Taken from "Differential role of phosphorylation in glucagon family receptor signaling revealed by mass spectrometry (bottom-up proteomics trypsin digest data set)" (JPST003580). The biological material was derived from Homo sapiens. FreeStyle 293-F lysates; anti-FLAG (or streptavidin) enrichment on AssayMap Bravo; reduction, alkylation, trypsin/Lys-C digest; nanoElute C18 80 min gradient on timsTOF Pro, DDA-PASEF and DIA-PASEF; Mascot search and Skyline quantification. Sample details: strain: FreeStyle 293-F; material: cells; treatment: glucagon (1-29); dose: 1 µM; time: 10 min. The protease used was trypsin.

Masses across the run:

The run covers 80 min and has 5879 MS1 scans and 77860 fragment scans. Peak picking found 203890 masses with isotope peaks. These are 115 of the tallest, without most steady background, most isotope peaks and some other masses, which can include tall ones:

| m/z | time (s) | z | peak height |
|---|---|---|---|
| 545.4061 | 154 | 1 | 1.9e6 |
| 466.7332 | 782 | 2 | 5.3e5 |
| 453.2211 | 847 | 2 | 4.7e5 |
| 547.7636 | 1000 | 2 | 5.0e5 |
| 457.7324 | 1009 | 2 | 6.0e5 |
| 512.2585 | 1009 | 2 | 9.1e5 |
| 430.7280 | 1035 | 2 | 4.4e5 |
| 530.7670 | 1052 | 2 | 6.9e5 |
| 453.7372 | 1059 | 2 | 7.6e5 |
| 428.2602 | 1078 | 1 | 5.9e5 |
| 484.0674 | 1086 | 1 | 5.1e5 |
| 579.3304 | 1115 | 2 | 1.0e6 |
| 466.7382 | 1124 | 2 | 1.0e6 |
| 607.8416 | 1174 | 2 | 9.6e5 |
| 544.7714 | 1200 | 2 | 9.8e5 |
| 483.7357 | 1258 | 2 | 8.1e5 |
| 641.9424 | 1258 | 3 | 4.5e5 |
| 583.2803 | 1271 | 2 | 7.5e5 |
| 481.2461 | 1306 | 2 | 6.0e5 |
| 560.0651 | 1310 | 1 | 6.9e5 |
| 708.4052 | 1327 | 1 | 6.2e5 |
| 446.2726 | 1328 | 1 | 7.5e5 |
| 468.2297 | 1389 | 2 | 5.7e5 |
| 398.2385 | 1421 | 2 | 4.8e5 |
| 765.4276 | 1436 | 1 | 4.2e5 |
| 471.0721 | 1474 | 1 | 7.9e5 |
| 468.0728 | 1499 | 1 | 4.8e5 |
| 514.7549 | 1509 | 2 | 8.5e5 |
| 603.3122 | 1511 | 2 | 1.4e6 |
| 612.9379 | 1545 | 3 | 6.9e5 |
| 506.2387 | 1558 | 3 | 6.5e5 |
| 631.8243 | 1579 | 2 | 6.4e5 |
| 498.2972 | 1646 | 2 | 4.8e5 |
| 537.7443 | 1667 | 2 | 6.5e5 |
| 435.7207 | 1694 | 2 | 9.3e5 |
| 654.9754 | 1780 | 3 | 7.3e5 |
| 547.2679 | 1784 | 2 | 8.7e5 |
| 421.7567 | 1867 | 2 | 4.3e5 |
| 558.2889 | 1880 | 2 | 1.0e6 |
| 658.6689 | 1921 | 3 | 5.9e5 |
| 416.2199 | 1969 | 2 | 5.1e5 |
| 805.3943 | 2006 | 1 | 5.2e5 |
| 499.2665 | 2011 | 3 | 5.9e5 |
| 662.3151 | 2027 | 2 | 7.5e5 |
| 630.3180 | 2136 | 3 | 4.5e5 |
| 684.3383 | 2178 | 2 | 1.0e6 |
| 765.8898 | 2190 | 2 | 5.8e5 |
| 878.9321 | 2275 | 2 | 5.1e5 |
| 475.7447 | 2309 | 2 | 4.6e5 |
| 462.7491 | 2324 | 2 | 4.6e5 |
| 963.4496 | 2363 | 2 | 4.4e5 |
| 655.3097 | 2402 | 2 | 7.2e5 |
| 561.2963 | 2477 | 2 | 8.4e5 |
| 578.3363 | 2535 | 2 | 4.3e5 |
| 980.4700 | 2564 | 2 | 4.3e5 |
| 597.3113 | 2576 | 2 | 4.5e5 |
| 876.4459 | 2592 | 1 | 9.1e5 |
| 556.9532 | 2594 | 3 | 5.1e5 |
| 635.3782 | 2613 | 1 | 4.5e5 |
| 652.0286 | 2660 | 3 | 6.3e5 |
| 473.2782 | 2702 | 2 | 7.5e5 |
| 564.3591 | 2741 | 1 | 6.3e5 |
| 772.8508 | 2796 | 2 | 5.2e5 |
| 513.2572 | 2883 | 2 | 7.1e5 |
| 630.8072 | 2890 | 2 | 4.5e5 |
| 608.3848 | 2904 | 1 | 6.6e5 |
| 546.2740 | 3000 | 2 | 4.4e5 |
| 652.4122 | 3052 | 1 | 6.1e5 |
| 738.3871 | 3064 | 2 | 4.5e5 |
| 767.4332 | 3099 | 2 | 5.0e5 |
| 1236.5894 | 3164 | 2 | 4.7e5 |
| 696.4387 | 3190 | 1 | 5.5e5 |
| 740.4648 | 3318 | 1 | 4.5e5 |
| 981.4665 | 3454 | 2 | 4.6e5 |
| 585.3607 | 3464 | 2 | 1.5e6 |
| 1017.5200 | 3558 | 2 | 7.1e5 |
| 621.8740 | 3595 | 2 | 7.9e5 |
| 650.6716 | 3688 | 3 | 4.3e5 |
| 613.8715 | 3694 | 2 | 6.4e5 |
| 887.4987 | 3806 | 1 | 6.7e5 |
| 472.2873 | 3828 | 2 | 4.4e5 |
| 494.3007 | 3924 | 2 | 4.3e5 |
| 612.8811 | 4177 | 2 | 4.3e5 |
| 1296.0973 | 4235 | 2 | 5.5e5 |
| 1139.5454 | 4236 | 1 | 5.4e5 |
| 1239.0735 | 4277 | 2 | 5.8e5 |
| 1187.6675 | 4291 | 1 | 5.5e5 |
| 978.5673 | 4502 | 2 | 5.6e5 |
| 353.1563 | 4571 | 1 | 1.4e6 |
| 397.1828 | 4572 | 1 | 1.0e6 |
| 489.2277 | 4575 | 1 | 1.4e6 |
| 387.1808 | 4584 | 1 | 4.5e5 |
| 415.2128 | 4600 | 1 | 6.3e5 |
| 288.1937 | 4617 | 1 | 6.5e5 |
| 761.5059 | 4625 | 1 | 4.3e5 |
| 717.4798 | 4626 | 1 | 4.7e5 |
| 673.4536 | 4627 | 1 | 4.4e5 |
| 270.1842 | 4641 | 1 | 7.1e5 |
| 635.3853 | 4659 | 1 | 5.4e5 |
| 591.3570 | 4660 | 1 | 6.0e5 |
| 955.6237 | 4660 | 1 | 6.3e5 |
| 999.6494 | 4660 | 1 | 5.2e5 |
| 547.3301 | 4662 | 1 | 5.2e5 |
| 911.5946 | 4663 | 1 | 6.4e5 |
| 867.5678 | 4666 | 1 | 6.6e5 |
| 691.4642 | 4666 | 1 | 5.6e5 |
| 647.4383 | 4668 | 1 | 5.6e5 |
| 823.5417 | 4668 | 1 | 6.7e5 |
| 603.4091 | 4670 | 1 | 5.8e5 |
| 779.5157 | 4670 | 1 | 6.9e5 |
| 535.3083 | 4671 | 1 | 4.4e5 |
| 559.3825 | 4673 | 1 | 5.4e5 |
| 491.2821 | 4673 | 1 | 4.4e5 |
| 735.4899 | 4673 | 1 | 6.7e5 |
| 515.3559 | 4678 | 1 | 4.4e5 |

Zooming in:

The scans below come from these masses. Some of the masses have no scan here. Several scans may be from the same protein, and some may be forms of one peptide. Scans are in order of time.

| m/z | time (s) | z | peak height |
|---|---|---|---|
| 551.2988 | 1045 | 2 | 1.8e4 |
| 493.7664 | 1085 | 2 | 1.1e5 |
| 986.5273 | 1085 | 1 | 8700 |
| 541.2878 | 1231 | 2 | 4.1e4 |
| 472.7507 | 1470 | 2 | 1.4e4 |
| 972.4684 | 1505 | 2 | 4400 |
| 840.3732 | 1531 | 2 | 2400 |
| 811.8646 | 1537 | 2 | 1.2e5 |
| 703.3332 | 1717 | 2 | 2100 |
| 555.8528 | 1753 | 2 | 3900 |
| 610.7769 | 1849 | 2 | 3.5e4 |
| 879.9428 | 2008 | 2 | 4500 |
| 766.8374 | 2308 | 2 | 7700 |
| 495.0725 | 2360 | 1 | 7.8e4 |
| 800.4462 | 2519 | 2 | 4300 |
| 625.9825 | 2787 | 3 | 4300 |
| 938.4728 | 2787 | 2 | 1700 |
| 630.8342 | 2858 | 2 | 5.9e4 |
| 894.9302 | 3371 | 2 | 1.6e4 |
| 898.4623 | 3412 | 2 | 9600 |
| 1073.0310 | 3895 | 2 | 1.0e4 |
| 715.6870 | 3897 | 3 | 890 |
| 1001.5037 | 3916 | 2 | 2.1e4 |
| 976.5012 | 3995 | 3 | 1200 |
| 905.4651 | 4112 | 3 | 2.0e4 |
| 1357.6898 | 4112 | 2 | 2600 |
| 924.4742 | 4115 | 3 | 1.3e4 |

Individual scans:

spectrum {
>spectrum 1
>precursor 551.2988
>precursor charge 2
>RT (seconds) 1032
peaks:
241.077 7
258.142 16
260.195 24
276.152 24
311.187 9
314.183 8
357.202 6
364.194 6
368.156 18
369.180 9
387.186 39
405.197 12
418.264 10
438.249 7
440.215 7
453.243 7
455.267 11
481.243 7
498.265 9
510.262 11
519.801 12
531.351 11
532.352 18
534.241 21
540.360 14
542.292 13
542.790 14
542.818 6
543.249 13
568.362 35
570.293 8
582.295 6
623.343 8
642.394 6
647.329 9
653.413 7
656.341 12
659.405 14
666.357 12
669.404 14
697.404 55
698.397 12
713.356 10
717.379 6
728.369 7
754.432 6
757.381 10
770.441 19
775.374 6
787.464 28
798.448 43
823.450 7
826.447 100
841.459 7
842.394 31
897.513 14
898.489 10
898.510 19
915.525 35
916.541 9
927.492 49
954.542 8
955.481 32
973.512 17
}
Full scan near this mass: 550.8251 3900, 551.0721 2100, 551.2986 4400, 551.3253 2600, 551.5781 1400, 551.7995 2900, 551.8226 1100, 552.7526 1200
Labelled peaks: 258.14 (y2-H2O); 276.15 (y2); 387.19 (y3-H2O); 405.20 (y3); 438.25 (b3-NH3); 455.27 (b3); 534.24 (y4); 540.36 (a4); 542.29 (prec-H2O^2+); 542.79 (prec-NH3^2+); 568.36 (b4); 647.33 (y5); 669.40 (a5); 697.40 (b5); 757.38 (y6-H2O); 775.37 (y6); 798.45 (a6); 826.45 (b6); 927.49 (a7); 955.48 (b7)
Leading candidate: (+57.02)-IRQLEEEK 0.70; or other 0.30

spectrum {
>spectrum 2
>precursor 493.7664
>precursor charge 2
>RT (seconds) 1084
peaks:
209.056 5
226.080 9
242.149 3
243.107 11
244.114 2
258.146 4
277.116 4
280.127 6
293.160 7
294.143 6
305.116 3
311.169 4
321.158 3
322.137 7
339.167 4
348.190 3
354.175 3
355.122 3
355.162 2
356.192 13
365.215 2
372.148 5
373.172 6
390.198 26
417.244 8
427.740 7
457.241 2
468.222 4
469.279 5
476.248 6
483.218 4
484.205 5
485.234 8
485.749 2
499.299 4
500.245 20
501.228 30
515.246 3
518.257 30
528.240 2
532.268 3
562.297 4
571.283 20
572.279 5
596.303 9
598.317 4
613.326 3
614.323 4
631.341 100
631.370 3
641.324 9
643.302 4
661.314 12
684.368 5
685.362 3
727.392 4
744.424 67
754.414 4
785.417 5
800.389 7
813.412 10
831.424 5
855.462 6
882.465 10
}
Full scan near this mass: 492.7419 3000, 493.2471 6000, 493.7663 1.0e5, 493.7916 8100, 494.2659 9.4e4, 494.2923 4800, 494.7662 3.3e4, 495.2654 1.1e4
Labelled peaks: 226.08 (b2-NH3); 242.15 (QI internal); 243.11 (b2); 258.15 (y2-H2O); 339.17 (b3-NH3); 356.19 (b3); 373.17 (y3-NH3); 390.20 (y3); 427.74 (y7-H2O^2+); 469.28 (b4); 485.23 (LQNE internal); 500.25 (y4-H2O); 501.23 (y4-NH3); 518.26 (y4); 613.33 (y5-H2O); 631.34 (y5); 727.39 (y6-NH3); 744.42 (y6); 855.46 (y7-NH3)
Leading candidate: NQILQNEK 0.99

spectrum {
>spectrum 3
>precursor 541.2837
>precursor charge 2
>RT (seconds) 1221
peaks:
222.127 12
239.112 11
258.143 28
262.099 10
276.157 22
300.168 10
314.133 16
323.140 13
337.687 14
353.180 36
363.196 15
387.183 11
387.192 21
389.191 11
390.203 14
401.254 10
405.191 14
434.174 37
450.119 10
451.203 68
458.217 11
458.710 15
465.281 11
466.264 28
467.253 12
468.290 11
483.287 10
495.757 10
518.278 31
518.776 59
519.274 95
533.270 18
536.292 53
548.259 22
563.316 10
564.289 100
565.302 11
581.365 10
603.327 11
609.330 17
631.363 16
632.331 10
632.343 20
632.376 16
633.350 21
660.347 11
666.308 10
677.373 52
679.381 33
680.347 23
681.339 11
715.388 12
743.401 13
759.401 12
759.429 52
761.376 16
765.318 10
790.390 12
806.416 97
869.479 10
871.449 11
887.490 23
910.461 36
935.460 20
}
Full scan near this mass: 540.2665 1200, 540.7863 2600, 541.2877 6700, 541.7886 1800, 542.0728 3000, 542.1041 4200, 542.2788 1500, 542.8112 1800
Labelled peaks: 258.14 (y2-H2O); 276.16 (y2); 387.18 (y3-H2O); 405.19 (y3); 434.17 (b3-NH3); 451.20 (b3); 518.28 (y4); 536.29 (a4); 564.29 (b4); 631.36 (y5); 660.35 (b5-NH3); 677.37 (b5); 759.43 (y6); 806.42 (b6); 869.48 (y7-H2O); 887.49 (y7); 935.46 (b7)
Leading candidate: (+57.02)-HQQLLEEK 0.75; or H(+57.02)QQLLEEK 0.15
Localization is not certain.

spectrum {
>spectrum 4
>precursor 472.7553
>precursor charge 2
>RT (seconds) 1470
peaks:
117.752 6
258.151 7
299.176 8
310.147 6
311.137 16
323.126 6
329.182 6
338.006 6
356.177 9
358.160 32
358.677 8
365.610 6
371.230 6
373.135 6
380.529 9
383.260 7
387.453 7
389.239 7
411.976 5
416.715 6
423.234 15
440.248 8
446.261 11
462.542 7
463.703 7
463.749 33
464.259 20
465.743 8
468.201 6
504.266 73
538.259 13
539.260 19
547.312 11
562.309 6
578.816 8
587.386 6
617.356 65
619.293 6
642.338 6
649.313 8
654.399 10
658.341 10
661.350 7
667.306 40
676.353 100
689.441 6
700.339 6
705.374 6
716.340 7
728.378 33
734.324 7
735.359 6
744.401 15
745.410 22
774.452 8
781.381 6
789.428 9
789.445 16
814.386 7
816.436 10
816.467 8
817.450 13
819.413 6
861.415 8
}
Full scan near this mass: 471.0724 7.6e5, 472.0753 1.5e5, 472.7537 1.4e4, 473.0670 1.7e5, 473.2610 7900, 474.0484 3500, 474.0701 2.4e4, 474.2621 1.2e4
Labelled peaks: 310.15 (b3-H2O); 311.14 (b3-NH3); 358.16 (IDE internal); 371.23 (y3-H2O); 389.24 (y3); 423.23 (b4-H2O); 463.75 (prec-H2O^2+); 504.27 (y4); 538.26 (b5-H2O); 617.36 (y5); 667.31 (b6-H2O); 728.38 (y6-NH3); 745.41 (y6); 781.38 (b7-NH3); 816.44 (y7)
Leading candidate: QAQIDELK 0.99

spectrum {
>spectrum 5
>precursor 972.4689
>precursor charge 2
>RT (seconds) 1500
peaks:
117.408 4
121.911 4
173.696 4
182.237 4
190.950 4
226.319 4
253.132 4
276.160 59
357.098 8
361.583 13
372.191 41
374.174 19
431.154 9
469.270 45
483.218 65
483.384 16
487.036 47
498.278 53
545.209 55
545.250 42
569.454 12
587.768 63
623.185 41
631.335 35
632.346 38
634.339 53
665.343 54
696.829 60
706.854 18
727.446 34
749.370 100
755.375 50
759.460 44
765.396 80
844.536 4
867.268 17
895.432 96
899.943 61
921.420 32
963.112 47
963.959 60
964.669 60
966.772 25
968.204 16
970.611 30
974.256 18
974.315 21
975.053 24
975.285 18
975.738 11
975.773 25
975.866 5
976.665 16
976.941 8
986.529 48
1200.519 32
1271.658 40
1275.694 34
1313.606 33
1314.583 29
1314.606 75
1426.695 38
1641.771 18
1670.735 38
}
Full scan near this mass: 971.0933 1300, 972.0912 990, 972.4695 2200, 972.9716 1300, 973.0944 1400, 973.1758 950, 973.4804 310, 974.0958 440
Labelled peaks: 276.16 (y2); 372.19 (y3-H2O); 631.34 (y5); 765.40 (y12^2+); 963.96 (prec-NH3^2+); 986.53 (y8); 1200.52 (b9); 1271.66 (y10); 1313.61 (b10); 1426.70 (b11); 1641.77 (y13-NH3)
Leading candidate: (+57.02)-VEEEEERNQILQNEK 0.30; or other 0.70

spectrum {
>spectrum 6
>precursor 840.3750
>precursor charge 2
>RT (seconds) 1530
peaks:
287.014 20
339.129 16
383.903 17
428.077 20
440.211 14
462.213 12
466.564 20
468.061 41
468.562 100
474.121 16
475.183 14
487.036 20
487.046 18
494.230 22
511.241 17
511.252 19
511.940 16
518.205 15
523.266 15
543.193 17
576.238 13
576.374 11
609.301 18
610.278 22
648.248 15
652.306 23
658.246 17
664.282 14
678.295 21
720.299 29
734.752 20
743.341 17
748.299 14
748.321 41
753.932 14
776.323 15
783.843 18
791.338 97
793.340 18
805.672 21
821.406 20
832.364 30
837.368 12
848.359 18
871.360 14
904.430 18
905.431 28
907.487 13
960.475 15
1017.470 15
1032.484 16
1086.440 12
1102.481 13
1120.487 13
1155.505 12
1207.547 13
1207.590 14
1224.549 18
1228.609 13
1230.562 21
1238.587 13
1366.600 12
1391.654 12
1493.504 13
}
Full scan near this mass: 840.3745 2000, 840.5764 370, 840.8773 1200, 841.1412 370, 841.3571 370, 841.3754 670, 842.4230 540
Labelled peaks: 462.21 (y3); 720.30 (y5); 748.32 (y12^2+); 776.32 (b7); 783.84 (y13^2+); 791.34 (y6); 904.43 (y7); 1032.48 (y8); 1102.48 (y9-NH3); 1366.60 (y11)
Leading candidate: IAEC(+57.02)SSQLAEEE(+57.02)EK 0.30; or IAEC(+57.02)SSQLAEEEE(+57.02)K 0.25; or IAEC(+57.02)SSQLAE(+57.02)EEEK 0.10; or IAEC(+57.02)SSQLAEE(+57.02)EEK 0.10; or other 0.25
Localization is not certain.

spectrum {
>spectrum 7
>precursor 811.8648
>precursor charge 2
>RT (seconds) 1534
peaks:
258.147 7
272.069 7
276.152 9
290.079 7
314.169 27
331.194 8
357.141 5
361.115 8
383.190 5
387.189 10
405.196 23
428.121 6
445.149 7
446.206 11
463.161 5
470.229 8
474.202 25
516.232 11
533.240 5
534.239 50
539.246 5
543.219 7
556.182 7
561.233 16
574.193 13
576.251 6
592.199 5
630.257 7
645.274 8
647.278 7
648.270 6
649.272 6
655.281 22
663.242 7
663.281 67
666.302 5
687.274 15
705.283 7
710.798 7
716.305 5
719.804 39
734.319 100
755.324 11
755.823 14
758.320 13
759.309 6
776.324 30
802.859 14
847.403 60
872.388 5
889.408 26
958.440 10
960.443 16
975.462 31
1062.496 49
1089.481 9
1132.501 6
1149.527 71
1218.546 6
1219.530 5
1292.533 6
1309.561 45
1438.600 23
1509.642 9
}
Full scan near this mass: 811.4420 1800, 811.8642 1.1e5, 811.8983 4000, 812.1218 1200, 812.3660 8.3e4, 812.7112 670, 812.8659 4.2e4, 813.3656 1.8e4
Labelled peaks: 258.15 (y2-H2O); 272.07 (EC(+57.02)-H2O internal); 276.15 (y2); 290.08 (EC(+57.02) internal); 314.17 (b3); 361.12 (AEC(+57.02) internal); 387.19 (y3-H2O); 405.20 (y3); 446.21 (a4); 463.16 (C(+57.02)SSQ internal); 474.20 (b4); 516.23 (y4-H2O); 533.24 (a5); 534.24 (y4); 543.22 (b5-H2O); 561.23 (b5); 630.26 (b6-H2O); 645.27 (y5-H2O); 648.27 (b6); 655.28 (y11^2+); 663.28 (y5); 710.80 (y12-H2O^2+); 716.31 (y6-H2O); 719.80 (y12^2+); 734.32 (y6); 755.32 (y13^2+); 755.82 (y13^2+ M+1); 758.32 (b7-H2O); 776.32 (b7); 802.86 (prec-H2O^2+); 847.40 (y7); 872.39 (b8-NH3); 889.41 (b8); 958.44 (y8-NH3); 960.44 (b9); 975.46 (y8); 1062.50 (y9); 1089.48 (b10); 1132.50 (y10-NH3); 1149.53 (y10); 1292.53 (y11-NH3); 1309.56 (y11); 1438.60 (y12); 1509.64 (y13)
Leading candidate: IAEC(+57.02)SSQLAEEEEK 0.99

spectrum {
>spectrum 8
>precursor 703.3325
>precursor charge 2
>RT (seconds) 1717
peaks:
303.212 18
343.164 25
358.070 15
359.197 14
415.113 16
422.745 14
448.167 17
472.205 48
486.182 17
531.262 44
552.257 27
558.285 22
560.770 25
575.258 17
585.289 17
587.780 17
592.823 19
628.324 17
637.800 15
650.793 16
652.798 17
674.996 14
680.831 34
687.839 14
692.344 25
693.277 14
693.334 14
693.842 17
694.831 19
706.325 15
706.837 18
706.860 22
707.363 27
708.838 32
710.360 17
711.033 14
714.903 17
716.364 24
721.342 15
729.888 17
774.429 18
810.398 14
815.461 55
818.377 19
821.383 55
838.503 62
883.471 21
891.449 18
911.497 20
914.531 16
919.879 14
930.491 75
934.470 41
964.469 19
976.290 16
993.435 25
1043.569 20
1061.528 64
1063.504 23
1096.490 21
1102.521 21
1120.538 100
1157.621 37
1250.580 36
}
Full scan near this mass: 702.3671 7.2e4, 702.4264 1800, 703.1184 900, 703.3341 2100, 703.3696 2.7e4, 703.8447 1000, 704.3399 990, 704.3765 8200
Labelled peaks: 303.21 (y2); 343.16 (b3); 472.21 (b4); 552.26 (y9-NH3^2+); 560.77 (y9^2+); 585.29 (b5); 692.34 (y5); 694.83 (prec-NH3^2+); 821.38 (y6); 934.47 (y7); 1063.50 (y8); 1102.52 (y9-H2O); 1120.54 (y9)
Leading candidate: (+57.02)-VEGELEEMERK 0.70; or other 0.30

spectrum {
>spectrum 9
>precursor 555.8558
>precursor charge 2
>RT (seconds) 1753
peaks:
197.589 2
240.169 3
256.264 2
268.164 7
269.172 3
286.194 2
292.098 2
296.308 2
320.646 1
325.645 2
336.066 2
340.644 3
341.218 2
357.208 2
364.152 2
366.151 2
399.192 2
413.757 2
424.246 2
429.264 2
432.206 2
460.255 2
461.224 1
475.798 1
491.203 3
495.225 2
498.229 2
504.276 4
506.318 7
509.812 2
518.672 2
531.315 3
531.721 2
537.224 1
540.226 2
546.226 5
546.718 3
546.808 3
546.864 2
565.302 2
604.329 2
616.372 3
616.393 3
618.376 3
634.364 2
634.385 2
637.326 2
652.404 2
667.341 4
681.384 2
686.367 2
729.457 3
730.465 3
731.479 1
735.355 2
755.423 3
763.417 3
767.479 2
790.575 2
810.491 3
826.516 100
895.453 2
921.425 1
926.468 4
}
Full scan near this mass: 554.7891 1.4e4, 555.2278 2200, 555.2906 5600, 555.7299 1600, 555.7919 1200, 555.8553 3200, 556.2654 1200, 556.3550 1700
Labelled peaks: 268.16 (b2-NH3); 341.22 (LQV internal); 413.76 (y7^2+); 506.32 (y8^2+); 616.37 (y5); 729.46 (y6); 826.52 (y7)
Leading candidate: VK(+57.02)PLLQVTR 0.75; or (+57.02)-VKPLLQVTR 0.10
Localization is not certain.

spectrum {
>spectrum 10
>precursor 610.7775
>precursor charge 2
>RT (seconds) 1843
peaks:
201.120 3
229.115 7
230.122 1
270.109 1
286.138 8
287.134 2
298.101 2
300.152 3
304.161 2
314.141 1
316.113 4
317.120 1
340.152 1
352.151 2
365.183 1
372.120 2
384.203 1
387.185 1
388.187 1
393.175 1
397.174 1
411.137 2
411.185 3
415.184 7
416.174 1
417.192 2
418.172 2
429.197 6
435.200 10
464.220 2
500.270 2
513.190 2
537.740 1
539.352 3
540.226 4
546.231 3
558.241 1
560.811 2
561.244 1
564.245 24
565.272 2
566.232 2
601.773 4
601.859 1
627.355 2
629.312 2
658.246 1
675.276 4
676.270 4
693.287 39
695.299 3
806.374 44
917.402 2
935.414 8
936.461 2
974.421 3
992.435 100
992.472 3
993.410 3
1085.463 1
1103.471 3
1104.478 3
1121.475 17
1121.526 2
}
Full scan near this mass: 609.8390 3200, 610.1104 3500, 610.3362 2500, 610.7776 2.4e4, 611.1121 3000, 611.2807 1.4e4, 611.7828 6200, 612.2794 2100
Labelled peaks: 201.12 (a2); 229.12 (b2); 286.14 (b3); 287.13 (y2-NH3); 298.10 (EGE-H2O internal); 304.16 (y2); 316.11 (EGE internal); 387.19 (a4); 397.17 (b4-H2O); 415.18 (b4); 417.19 (y3-H2O); 418.17 (y3-NH3); 429.20 (EGEL internal); 435.20 (y3); 546.23 (y4-H2O); 561.24 (y9^2+); 564.25 (y4); 601.77 (prec-H2O^2+); 675.28 (y5-H2O); 676.27 (y5-NH3); 693.29 (y5); 806.37 (y6); 917.40 (b8); 935.41 (y7); 974.42 (y8-H2O); 992.44 (y8); 1103.47 (y9-H2O); 1104.48 (y9-H2O M+1); 1121.48 (y9)
Leading candidate: VEGELEEMER 0.99

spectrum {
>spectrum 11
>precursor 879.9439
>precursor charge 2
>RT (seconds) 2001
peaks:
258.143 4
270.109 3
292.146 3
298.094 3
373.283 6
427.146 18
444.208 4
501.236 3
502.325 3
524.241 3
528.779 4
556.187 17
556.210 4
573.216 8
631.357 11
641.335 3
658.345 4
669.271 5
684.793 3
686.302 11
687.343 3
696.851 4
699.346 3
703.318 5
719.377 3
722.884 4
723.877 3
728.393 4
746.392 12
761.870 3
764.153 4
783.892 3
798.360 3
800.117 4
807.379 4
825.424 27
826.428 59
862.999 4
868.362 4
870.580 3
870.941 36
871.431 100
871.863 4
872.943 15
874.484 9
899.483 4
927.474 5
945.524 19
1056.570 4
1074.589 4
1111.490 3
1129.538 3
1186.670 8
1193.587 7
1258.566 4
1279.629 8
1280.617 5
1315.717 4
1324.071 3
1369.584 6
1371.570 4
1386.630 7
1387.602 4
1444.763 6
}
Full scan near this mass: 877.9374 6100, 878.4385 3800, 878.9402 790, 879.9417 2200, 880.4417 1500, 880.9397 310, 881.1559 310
Labelled peaks: 373.28 (y3); 427.15 (b3-NH3); 444.21 (AKDE internal); 502.33 (y4); 528.78 (y9-NH3^2+); 556.19 (b4-NH3); 573.22 (b4); 631.36 (y5); 669.27 (b5-NH3); 684.79 (b11-H2O^2+); 686.30 (b5); 722.88 (y12^2+); 728.39 (y6-H2O); 746.39 (y6); 868.36 (b7-NH3); 870.94 (prec-H2O^2+); 871.43 (prec-NH3^2+); 874.48 (y7); 945.52 (y8); 1056.57 (y9-NH3); 1111.49 (b9-NH3); 1186.67 (y10); 1315.72 (y11); 1369.58 (b11-NH3); 1444.76 (y12)
Leading candidate: QE(+57.02)EELQAKDEELLK 0.35; or (+57.02)-QEEELQAKDEELLK 0.25; or other 0.40
Localization is not certain.

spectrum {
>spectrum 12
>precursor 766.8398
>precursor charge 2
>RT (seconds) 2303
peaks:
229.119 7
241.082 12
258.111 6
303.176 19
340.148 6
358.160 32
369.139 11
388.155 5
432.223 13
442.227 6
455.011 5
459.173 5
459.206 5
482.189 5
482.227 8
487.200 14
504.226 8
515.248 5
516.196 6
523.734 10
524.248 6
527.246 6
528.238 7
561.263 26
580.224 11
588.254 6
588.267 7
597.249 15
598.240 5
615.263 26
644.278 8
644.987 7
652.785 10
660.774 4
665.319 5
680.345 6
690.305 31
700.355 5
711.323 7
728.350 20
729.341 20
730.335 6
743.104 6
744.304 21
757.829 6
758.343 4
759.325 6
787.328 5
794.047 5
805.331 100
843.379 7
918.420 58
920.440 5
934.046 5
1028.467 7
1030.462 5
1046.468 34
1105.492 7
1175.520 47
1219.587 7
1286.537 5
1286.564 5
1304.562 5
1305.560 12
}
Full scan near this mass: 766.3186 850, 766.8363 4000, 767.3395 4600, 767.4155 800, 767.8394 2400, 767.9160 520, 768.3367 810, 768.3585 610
Labelled peaks: 229.12 (b2); 258.11 (EQ internal); 303.18 (y3); 340.15 (b3-H2O); 358.16 (b3); 432.22 (y4); 459.21 (a4); 487.20 (b4); 523.73 (y9^2+); 561.26 (y5); 588.27 (y10^2+); 597.25 (b5-H2O); 598.24 (b5-NH3); 615.26 (b5); 644.28 (y11-NH3^2+); 652.79 (y11^2+); 690.31 (y6); 700.36 (a6); 711.32 (b6-NH3); 728.35 (b6); 757.83 (prec-H2O^2+); 787.33 (y7-H2O); 805.33 (y7); 843.38 (b7); 918.42 (y8); 1028.47 (y9-H2O); 1046.47 (y9); 1175.52 (y10); 1286.54 (y11-H2O); 1304.56 (y11)
Leading candidate: DLEEQLDEEEGAR 0.99

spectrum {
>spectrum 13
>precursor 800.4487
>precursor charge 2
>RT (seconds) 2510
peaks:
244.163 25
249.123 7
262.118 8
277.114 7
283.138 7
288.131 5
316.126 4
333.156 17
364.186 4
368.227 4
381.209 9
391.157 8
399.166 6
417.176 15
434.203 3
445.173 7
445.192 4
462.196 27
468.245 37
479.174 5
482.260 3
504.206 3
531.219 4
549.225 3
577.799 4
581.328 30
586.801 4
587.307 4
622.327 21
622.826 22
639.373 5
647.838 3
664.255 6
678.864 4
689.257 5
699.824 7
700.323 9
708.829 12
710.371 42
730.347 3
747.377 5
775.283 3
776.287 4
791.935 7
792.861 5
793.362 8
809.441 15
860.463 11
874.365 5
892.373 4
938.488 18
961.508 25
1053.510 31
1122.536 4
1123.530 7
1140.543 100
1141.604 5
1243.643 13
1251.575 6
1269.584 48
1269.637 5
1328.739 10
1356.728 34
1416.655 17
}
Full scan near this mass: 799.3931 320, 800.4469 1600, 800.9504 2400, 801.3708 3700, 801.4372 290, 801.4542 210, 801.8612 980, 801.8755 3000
Labelled peaks: none made
Leading candidate: not identified

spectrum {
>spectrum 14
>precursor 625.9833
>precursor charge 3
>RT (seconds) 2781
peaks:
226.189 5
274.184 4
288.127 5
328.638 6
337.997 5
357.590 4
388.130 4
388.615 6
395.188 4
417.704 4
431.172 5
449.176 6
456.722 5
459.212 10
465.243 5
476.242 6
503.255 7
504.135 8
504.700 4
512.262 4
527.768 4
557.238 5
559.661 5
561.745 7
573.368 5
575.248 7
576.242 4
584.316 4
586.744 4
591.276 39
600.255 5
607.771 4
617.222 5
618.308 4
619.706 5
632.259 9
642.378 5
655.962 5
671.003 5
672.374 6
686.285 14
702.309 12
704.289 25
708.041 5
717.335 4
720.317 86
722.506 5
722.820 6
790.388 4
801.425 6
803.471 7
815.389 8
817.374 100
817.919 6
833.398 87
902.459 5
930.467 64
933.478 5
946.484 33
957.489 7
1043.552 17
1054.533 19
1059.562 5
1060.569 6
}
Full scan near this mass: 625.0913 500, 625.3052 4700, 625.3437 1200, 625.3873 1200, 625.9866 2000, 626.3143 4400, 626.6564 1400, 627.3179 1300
Labelled peaks: 288.13 (b4^2+); 456.72 (b7-H2O^2+); 459.21 (y4-NH3); 476.24 (y4); 557.24 (b4-H2O); 575.25 (b4); 591.28 (y5); 686.29 (b5-H2O); 702.31 (y6-H2O); 704.29 (b5); 720.32 (y6); 815.39 (y7-H2O); 817.37 (b6); 833.40 (y7); 902.46 (a7); 930.47 (b7); 946.48 (y8); 1043.55 (b8); 1059.56 (y9); 1060.57 (y9 M+1)
Leading candidate: (+57.02)-KMEEEILLLEDQNSK 0.45; or KME(+57.02)EEILLLEDQNSK 0.10; or KMEE(+57.02)EILLLEDQNSK 0.10; or KM(+57.02)EEEILLLEDQNSK 0.05; or other 0.30
Localization is not certain.

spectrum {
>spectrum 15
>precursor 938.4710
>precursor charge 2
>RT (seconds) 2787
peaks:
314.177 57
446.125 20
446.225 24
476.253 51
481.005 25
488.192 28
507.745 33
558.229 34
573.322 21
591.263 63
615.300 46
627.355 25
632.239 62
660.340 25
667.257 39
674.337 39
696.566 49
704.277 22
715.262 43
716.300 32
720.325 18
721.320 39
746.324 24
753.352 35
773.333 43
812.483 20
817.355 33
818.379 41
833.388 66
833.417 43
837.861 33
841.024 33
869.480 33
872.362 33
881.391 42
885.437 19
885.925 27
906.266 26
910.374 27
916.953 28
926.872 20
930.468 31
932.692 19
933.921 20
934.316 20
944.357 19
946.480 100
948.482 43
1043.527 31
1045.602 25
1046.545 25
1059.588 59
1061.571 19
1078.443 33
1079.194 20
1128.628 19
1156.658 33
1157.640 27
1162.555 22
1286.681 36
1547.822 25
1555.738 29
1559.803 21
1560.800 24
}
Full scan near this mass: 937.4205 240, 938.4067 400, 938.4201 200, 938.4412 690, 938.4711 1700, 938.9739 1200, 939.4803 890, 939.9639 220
Labelled peaks: 476.25 (y4); 558.23 (b4-NH3); 591.26 (y5); 720.33 (y6); 833.39 (y7); 930.47 (b7); 946.48 (y8); 1043.53 (b8); 1059.59 (y9); 1156.66 (b9); 1559.80 (y13); 1560.80 (y13 M+1)
Leading candidate: KM(+57.02)EEEILLLEDQNSK 0.25; or (+57.02)-KMEEEILLLEDQNSK 0.15; or K(+57.02)MEEEILLLEDQNSK 0.05; or other 0.55
Localization is not certain.

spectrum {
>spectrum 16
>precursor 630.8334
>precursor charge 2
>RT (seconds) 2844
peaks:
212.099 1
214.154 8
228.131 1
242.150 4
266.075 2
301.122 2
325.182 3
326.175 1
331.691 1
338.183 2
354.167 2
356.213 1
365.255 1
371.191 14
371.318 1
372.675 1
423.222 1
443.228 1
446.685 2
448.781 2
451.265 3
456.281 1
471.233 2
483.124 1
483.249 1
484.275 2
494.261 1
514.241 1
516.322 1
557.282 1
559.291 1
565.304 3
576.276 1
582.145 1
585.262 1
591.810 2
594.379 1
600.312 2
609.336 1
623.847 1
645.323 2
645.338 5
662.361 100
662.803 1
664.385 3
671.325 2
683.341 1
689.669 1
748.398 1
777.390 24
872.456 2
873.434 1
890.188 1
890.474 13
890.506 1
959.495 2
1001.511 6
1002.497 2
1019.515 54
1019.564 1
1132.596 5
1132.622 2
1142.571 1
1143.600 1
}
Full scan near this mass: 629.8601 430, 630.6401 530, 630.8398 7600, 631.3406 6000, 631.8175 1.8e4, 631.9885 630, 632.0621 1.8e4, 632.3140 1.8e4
Labelled peaks: 214.15 (a2); 242.15 (b2); 338.18 (y2); 371.19 (b3); 451.27 (y3); 456.28 (a4); 484.28 (b4); 565.30 (y4); 645.34 (y5-NH3); 662.36 (y5); 777.39 (y6); 872.46 (y7-H2O); 890.47 (y7); 1001.51 (y8-H2O); 1002.50 (y8-NH3); 1019.52 (y8); 1132.60 (y9)
Leading candidate: (+57.02)-ALELDPNLYR 0.85; or other 0.15

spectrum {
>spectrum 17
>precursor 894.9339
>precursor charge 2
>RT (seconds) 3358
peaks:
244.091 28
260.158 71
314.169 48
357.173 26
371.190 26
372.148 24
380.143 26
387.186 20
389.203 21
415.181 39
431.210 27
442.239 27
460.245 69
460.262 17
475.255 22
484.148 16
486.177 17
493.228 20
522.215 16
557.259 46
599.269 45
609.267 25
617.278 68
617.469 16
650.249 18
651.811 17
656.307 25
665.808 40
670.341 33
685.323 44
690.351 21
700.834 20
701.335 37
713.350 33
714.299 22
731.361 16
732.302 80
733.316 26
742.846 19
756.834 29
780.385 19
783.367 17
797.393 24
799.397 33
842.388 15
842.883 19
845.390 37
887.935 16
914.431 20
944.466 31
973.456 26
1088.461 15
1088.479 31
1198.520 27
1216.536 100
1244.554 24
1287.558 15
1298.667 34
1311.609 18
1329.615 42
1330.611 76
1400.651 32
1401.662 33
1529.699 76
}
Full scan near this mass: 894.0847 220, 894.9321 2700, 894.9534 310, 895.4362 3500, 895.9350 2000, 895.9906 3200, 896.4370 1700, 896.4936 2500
Labelled peaks: 244.09 (QD internal); 260.16 (y2); 314.17 (IAE internal); 371.19 (y3-H2O); 372.15 (QDQ internal); 387.19 (a4); 389.20 (y3); 415.18 (b4); 460.25 (y4); 599.27 (b6-H2O); 617.28 (b6); 714.30 (b7-H2O); 732.30 (b7); 799.40 (y7-NH3); 845.39 (b8); 944.47 (y8); 973.46 (b9); 1088.48 (b10); 1198.52 (b11-H2O); 1216.54 (b11); 1311.61 (b12-H2O); 1329.62 (b12); 1400.65 (b13); 1401.66 (b13 M+1); 1529.70 (b14)
Leading candidate: LDGETTDLQDQIAELQ 0.99

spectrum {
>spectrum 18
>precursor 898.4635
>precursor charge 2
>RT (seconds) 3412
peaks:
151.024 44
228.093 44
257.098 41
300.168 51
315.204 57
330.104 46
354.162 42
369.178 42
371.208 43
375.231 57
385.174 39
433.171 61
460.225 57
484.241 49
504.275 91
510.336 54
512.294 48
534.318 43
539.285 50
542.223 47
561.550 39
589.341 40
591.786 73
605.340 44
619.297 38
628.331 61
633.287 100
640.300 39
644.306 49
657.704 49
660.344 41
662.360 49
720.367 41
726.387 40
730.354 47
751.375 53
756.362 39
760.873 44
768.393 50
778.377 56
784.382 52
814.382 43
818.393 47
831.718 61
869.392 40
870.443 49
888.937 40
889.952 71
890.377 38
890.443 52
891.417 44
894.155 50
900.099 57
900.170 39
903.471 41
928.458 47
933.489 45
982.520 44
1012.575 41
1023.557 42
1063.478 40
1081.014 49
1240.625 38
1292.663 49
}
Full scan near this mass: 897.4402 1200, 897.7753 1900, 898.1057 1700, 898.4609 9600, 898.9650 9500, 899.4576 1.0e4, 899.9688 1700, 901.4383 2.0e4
Labelled peaks: none made
Leading candidate: no reliable match

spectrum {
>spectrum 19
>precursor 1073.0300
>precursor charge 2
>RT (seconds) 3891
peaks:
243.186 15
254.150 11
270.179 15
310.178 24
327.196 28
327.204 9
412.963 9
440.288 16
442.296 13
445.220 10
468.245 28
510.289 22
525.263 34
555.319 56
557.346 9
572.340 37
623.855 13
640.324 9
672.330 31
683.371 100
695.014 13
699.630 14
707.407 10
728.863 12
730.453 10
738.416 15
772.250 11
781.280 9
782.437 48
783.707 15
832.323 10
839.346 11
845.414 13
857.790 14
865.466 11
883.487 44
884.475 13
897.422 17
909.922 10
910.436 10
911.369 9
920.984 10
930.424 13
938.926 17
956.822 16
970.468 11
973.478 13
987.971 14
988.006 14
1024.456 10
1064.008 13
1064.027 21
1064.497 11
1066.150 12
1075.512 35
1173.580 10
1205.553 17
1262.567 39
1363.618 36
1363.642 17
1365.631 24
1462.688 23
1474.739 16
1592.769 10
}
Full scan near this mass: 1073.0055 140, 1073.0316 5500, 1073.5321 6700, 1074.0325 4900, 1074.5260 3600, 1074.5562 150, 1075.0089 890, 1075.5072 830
Labelled peaks: 270.18 (b2); 310.18 (y2); 327.20 (b3); 440.29 (b4); 468.25 (y4); 525.26 (y5); 555.32 (b5); 672.33 (y6); 683.37 (b6); 782.44 (b7); 865.47 (b8-H2O); 883.49 (b8); 909.92 (y17^2+); 973.48 (y9); 987.97 (y19^2+); 1064.03 (prec-H2O^2+); 1064.50 (prec-NH3^2+); 1205.55 (y11); 1262.57 (y12); 1363.62 (y13); 1462.69 (y14)
Leading candidate: (+57.02)-IVGLDQVTGMTETAFGSAYK 0.90

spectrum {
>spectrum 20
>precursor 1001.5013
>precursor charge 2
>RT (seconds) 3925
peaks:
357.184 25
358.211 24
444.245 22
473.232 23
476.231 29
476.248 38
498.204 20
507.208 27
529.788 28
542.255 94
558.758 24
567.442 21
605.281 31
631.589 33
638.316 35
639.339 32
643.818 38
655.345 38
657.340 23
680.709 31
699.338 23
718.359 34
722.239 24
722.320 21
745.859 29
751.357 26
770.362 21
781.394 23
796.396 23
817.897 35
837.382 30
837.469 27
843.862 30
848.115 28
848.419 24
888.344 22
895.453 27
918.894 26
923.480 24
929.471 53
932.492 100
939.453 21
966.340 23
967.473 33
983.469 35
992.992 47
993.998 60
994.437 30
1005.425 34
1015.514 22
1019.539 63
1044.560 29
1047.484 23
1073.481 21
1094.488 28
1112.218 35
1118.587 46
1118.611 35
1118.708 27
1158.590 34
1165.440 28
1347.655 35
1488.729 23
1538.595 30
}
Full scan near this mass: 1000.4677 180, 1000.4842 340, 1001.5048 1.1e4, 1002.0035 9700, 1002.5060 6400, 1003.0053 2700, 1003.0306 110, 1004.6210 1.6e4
Labelled peaks: 476.23 (y4); 542.26 (b4); 605.28 (y5); 638.32 (b5-NH3); 655.35 (b5); 718.36 (y6); 770.36 (b6); 932.49 (y8); 983.47 (b8); 992.99 (prec-NH3^2+); 1019.54 (y9); 1118.59 (y10); 1347.66 (y12)
Leading candidate: (+57.02)-LQNELDNVSTLLEEAEK 0.75; or other 0.25

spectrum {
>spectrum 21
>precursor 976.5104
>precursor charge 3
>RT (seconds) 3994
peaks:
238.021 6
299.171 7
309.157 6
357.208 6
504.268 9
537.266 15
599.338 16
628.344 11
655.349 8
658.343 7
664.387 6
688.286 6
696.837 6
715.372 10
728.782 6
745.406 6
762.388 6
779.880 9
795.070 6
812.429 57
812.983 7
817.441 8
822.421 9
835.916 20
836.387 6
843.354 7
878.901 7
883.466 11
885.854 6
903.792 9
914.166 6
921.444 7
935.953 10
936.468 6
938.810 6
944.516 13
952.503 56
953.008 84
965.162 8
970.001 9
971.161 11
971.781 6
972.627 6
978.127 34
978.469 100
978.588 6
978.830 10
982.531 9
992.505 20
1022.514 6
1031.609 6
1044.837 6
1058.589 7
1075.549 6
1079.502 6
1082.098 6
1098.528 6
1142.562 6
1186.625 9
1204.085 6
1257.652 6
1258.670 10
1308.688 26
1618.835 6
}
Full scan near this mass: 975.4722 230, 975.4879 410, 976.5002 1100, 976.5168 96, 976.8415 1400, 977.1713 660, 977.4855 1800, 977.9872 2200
Labelled peaks: 504.27 (y4); 537.27 (b9^2+); 599.34 (y5-H2O); 745.41 (y6); 835.92 (b14^2+); 935.95 (b16^2+); 944.52 (y8); 992.51 (b17^2+); 1142.56 (y20-NH3^2+); 1186.63 (b10); 1204.09 (b21-NH3^2+); 1257.65 (y11)
Leading candidate: (+57.02)-RKLDGETTDLQDQIAELQAQIDELK 0.15; or RKLDGETTD(+57.02)LQDQIAELQAQIDELK 0.10; or other 0.75
Localization is not certain.

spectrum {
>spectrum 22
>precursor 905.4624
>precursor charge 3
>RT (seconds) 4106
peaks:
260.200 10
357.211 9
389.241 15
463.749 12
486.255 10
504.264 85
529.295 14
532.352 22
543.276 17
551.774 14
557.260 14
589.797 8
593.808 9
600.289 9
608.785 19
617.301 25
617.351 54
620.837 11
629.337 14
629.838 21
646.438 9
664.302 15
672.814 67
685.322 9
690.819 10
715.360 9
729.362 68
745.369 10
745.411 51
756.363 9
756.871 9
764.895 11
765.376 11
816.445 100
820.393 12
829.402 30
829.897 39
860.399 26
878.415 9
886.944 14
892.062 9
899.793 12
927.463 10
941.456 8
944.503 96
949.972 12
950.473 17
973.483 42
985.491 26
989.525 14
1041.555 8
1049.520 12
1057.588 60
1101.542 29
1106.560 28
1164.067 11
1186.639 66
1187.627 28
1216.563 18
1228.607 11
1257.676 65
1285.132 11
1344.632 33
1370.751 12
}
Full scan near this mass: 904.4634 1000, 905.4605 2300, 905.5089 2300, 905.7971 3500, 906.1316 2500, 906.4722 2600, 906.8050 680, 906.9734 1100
Against scan 4, the neutral mass is about 1769.87 Da heavier. The peaks in common include that scan's y3, y4, y5, y6 and y7.
Labelled peaks: 260.20 (y2); 357.21 (b3); 389.24 (y3); 463.75 (y8-H2O^2+); 486.26 (y4-H2O); 504.26 (y4); 529.30 (y9^2+); 543.28 (b5); 593.81 (y10^2+); 608.79 (b11^2+); 617.35 (y5); 629.34 (y11^2+); 629.84 (y11^2+ M+1); 664.30 (b12-NH3^2+); 672.81 (b12^2+); 729.36 (b13^2+); 745.37 (b7); 745.41 (y6); 756.36 (b14-NH3^2+); 756.87 (b14-NH3^2+ M+1); 816.45 (y7); 820.39 (b15-H2O^2+); 829.40 (b15^2+); 829.90 (b15^2+ M+1); 860.40 (b8); 899.79 (prec-NH3^3+); 927.46 (y8-NH3); 941.46 (b17-NH3^2+); 944.50 (y8); 949.97 (b17^2+); 950.47 (b17^2+ M+1); 973.48 (b9); 985.49 (b18^2+); 1049.52 (b19^2+); 1057.59 (y9); 1101.54 (b10); 1186.64 (y10); 1216.56 (b11); 1228.61 (y22-NH3^2+); 1257.68 (y11); 1285.13 (y23-NH3^2+); 1344.63 (b12); 1370.75 (y12)
Leading candidate: KLDGETTDLQDQIAELQAQIDELK 0.99

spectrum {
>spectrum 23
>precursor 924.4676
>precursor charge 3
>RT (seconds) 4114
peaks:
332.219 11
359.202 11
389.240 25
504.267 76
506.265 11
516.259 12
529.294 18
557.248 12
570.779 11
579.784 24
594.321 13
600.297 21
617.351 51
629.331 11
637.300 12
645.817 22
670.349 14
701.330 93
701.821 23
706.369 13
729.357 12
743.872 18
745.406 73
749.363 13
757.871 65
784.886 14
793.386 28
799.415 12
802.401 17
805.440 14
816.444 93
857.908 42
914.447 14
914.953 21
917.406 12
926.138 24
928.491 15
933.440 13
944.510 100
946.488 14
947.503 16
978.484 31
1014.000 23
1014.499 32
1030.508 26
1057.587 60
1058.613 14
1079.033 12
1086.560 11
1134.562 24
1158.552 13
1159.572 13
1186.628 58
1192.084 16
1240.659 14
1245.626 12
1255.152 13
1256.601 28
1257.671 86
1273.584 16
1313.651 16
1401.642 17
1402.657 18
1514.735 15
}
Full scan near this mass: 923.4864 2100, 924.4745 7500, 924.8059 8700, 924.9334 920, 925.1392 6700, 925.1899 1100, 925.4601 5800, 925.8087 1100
Labelled peaks: 389.24 (y3); 504.27 (y4); 529.29 (y9^2+); 570.78 (b10-H2O^2+); 579.78 (b10^2+); 600.30 (b5); 617.35 (y5); 629.33 (y11^2+); 637.30 (b11^2+); 701.33 (b12^2+); 745.41 (y6); 749.36 (b13-NH3^2+); 757.87 (b13^2+); 784.89 (b14-NH3^2+); 793.39 (b14^2+); 799.42 (y7-NH3); 802.40 (b7); 816.44 (y7); 857.91 (b15^2+); 914.45 (b16^2+); 914.95 (b16^2+ M+1); 917.41 (b8); 944.51 (y8); 978.48 (b17^2+); 1014.00 (b18^2+); 1014.50 (b18^2+ M+1); 1030.51 (b9); 1057.59 (y9); 1086.56 (y19^2+); 1134.56 (b20^2+); 1158.55 (b10); 1186.63 (y10); 1192.08 (b21^2+); 1240.66 (y11-NH3); 1256.60 (b22^2+); 1257.67 (y11); 1273.58 (b11); 1313.65 (y23-NH3^2+); 1401.64 (b12); 1402.66 (b12 M+1); 1514.74 (b13)
Leading candidate: KLDGE(+57.02)TTDLQDQIAELQAQIDELK 0.25; or KLD(+57.02)GETTDLQDQIAELQAQIDELK 0.20; or K(+57.02)LDGETTDLQDQIAELQAQIDELK 0.10; or other 0.45
Localization is not certain.

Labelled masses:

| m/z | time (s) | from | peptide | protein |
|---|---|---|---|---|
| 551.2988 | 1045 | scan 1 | (+57.02)-IRQLEEEK (uncertain) | MYH10, if the peptide is right |
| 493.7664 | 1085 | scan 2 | NQILQNEK | MYH10 |
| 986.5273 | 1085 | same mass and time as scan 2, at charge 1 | NQILQNEK | MYH10 |
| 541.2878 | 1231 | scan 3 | (+57.02)-HQQLLEEK (site uncertain) | MYH10 |
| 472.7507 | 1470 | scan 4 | QAQIDELK | MYH10 |
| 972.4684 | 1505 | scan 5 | (+57.02)-VEEEEERNQILQNEK (only a guess) | MYH10, if the peptide is right |
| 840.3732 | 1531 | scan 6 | IAEC(+57.02)SSQLAEEE(+57.02)EK (only a guess) | MYH10, if the peptide is right |
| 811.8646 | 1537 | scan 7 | IAEC(+57.02)SSQLAEEEEK | MYH10 |
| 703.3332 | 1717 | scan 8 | (+57.02)-VEGELEEMERK (uncertain) | MYH10, if the peptide is right |
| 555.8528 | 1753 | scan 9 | VK(+57.02)PLLQVTR (site uncertain) | MYH10 (or a close relative) |
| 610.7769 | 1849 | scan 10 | VEGELEEMER | MYH10 |
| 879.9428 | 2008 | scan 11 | QE(+57.02)EELQAKDEELLK (only a guess) | MYH10, if the peptide is right |
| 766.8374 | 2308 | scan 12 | DLEEQLDEEEGAR | MYH10 |
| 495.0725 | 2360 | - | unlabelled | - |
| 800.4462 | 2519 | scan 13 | unlabelled | - |
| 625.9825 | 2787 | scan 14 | (+57.02)-KMEEEILLLEDQNSK (only a guess) | MYH10, if the peptide is right |
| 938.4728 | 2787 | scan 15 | KM(+57.02)EEEILLLEDQNSK (only a guess) | MYH10, if the peptide is right |
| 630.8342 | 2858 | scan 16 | (+57.02)-ALELDPNLYR | MYH10 (or a close relative) |
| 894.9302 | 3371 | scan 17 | LDGETTDLQDQIAELQ | MYH10 |
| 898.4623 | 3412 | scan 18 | unlabelled | - |
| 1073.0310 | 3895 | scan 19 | (+57.02)-IVGLDQVTGMTETAFGSAYK | MYH10 |
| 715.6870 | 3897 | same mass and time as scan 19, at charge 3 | (+57.02)-IVGLDQVTGMTETAFGSAYK | MYH10 |
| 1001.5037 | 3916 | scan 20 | (+57.02)-LQNELDNVSTLLEEAEK (uncertain) | MYH10, if the peptide is right |
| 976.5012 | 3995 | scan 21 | (+57.02)-RKLDGETTDLQDQIAELQAQIDELK (only a guess) | MYH10, if the peptide is right |
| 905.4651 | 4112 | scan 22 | KLDGETTDLQDQIAELQAQIDELK | MYH10 |
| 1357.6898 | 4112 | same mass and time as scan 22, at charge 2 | KLDGETTDLQDQIAELQAQIDELK | MYH10 |
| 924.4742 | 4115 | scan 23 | KLDGE(+57.02)TTDLQDQIAELQAQIDELK (only a guess) | MYH10, if the peptide is right |

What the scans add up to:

- Scans 2, 3, 4, 7, 9, 10, 12, 16, 17, 19 and 22: 11 peptides of Myosin-10 (MYH10, P35580). These scans cover residues 625-644, 753-762, 841-849, 871-880, 882-889, 938-945, 954-966, 1008-1021 and 1059-1082 of its 1976 residues. 2 of the peptides could also come from a close relative. Scans 1, 5, 6, 8, 11, 14, 15, 20, 21 and 23 may belong here too.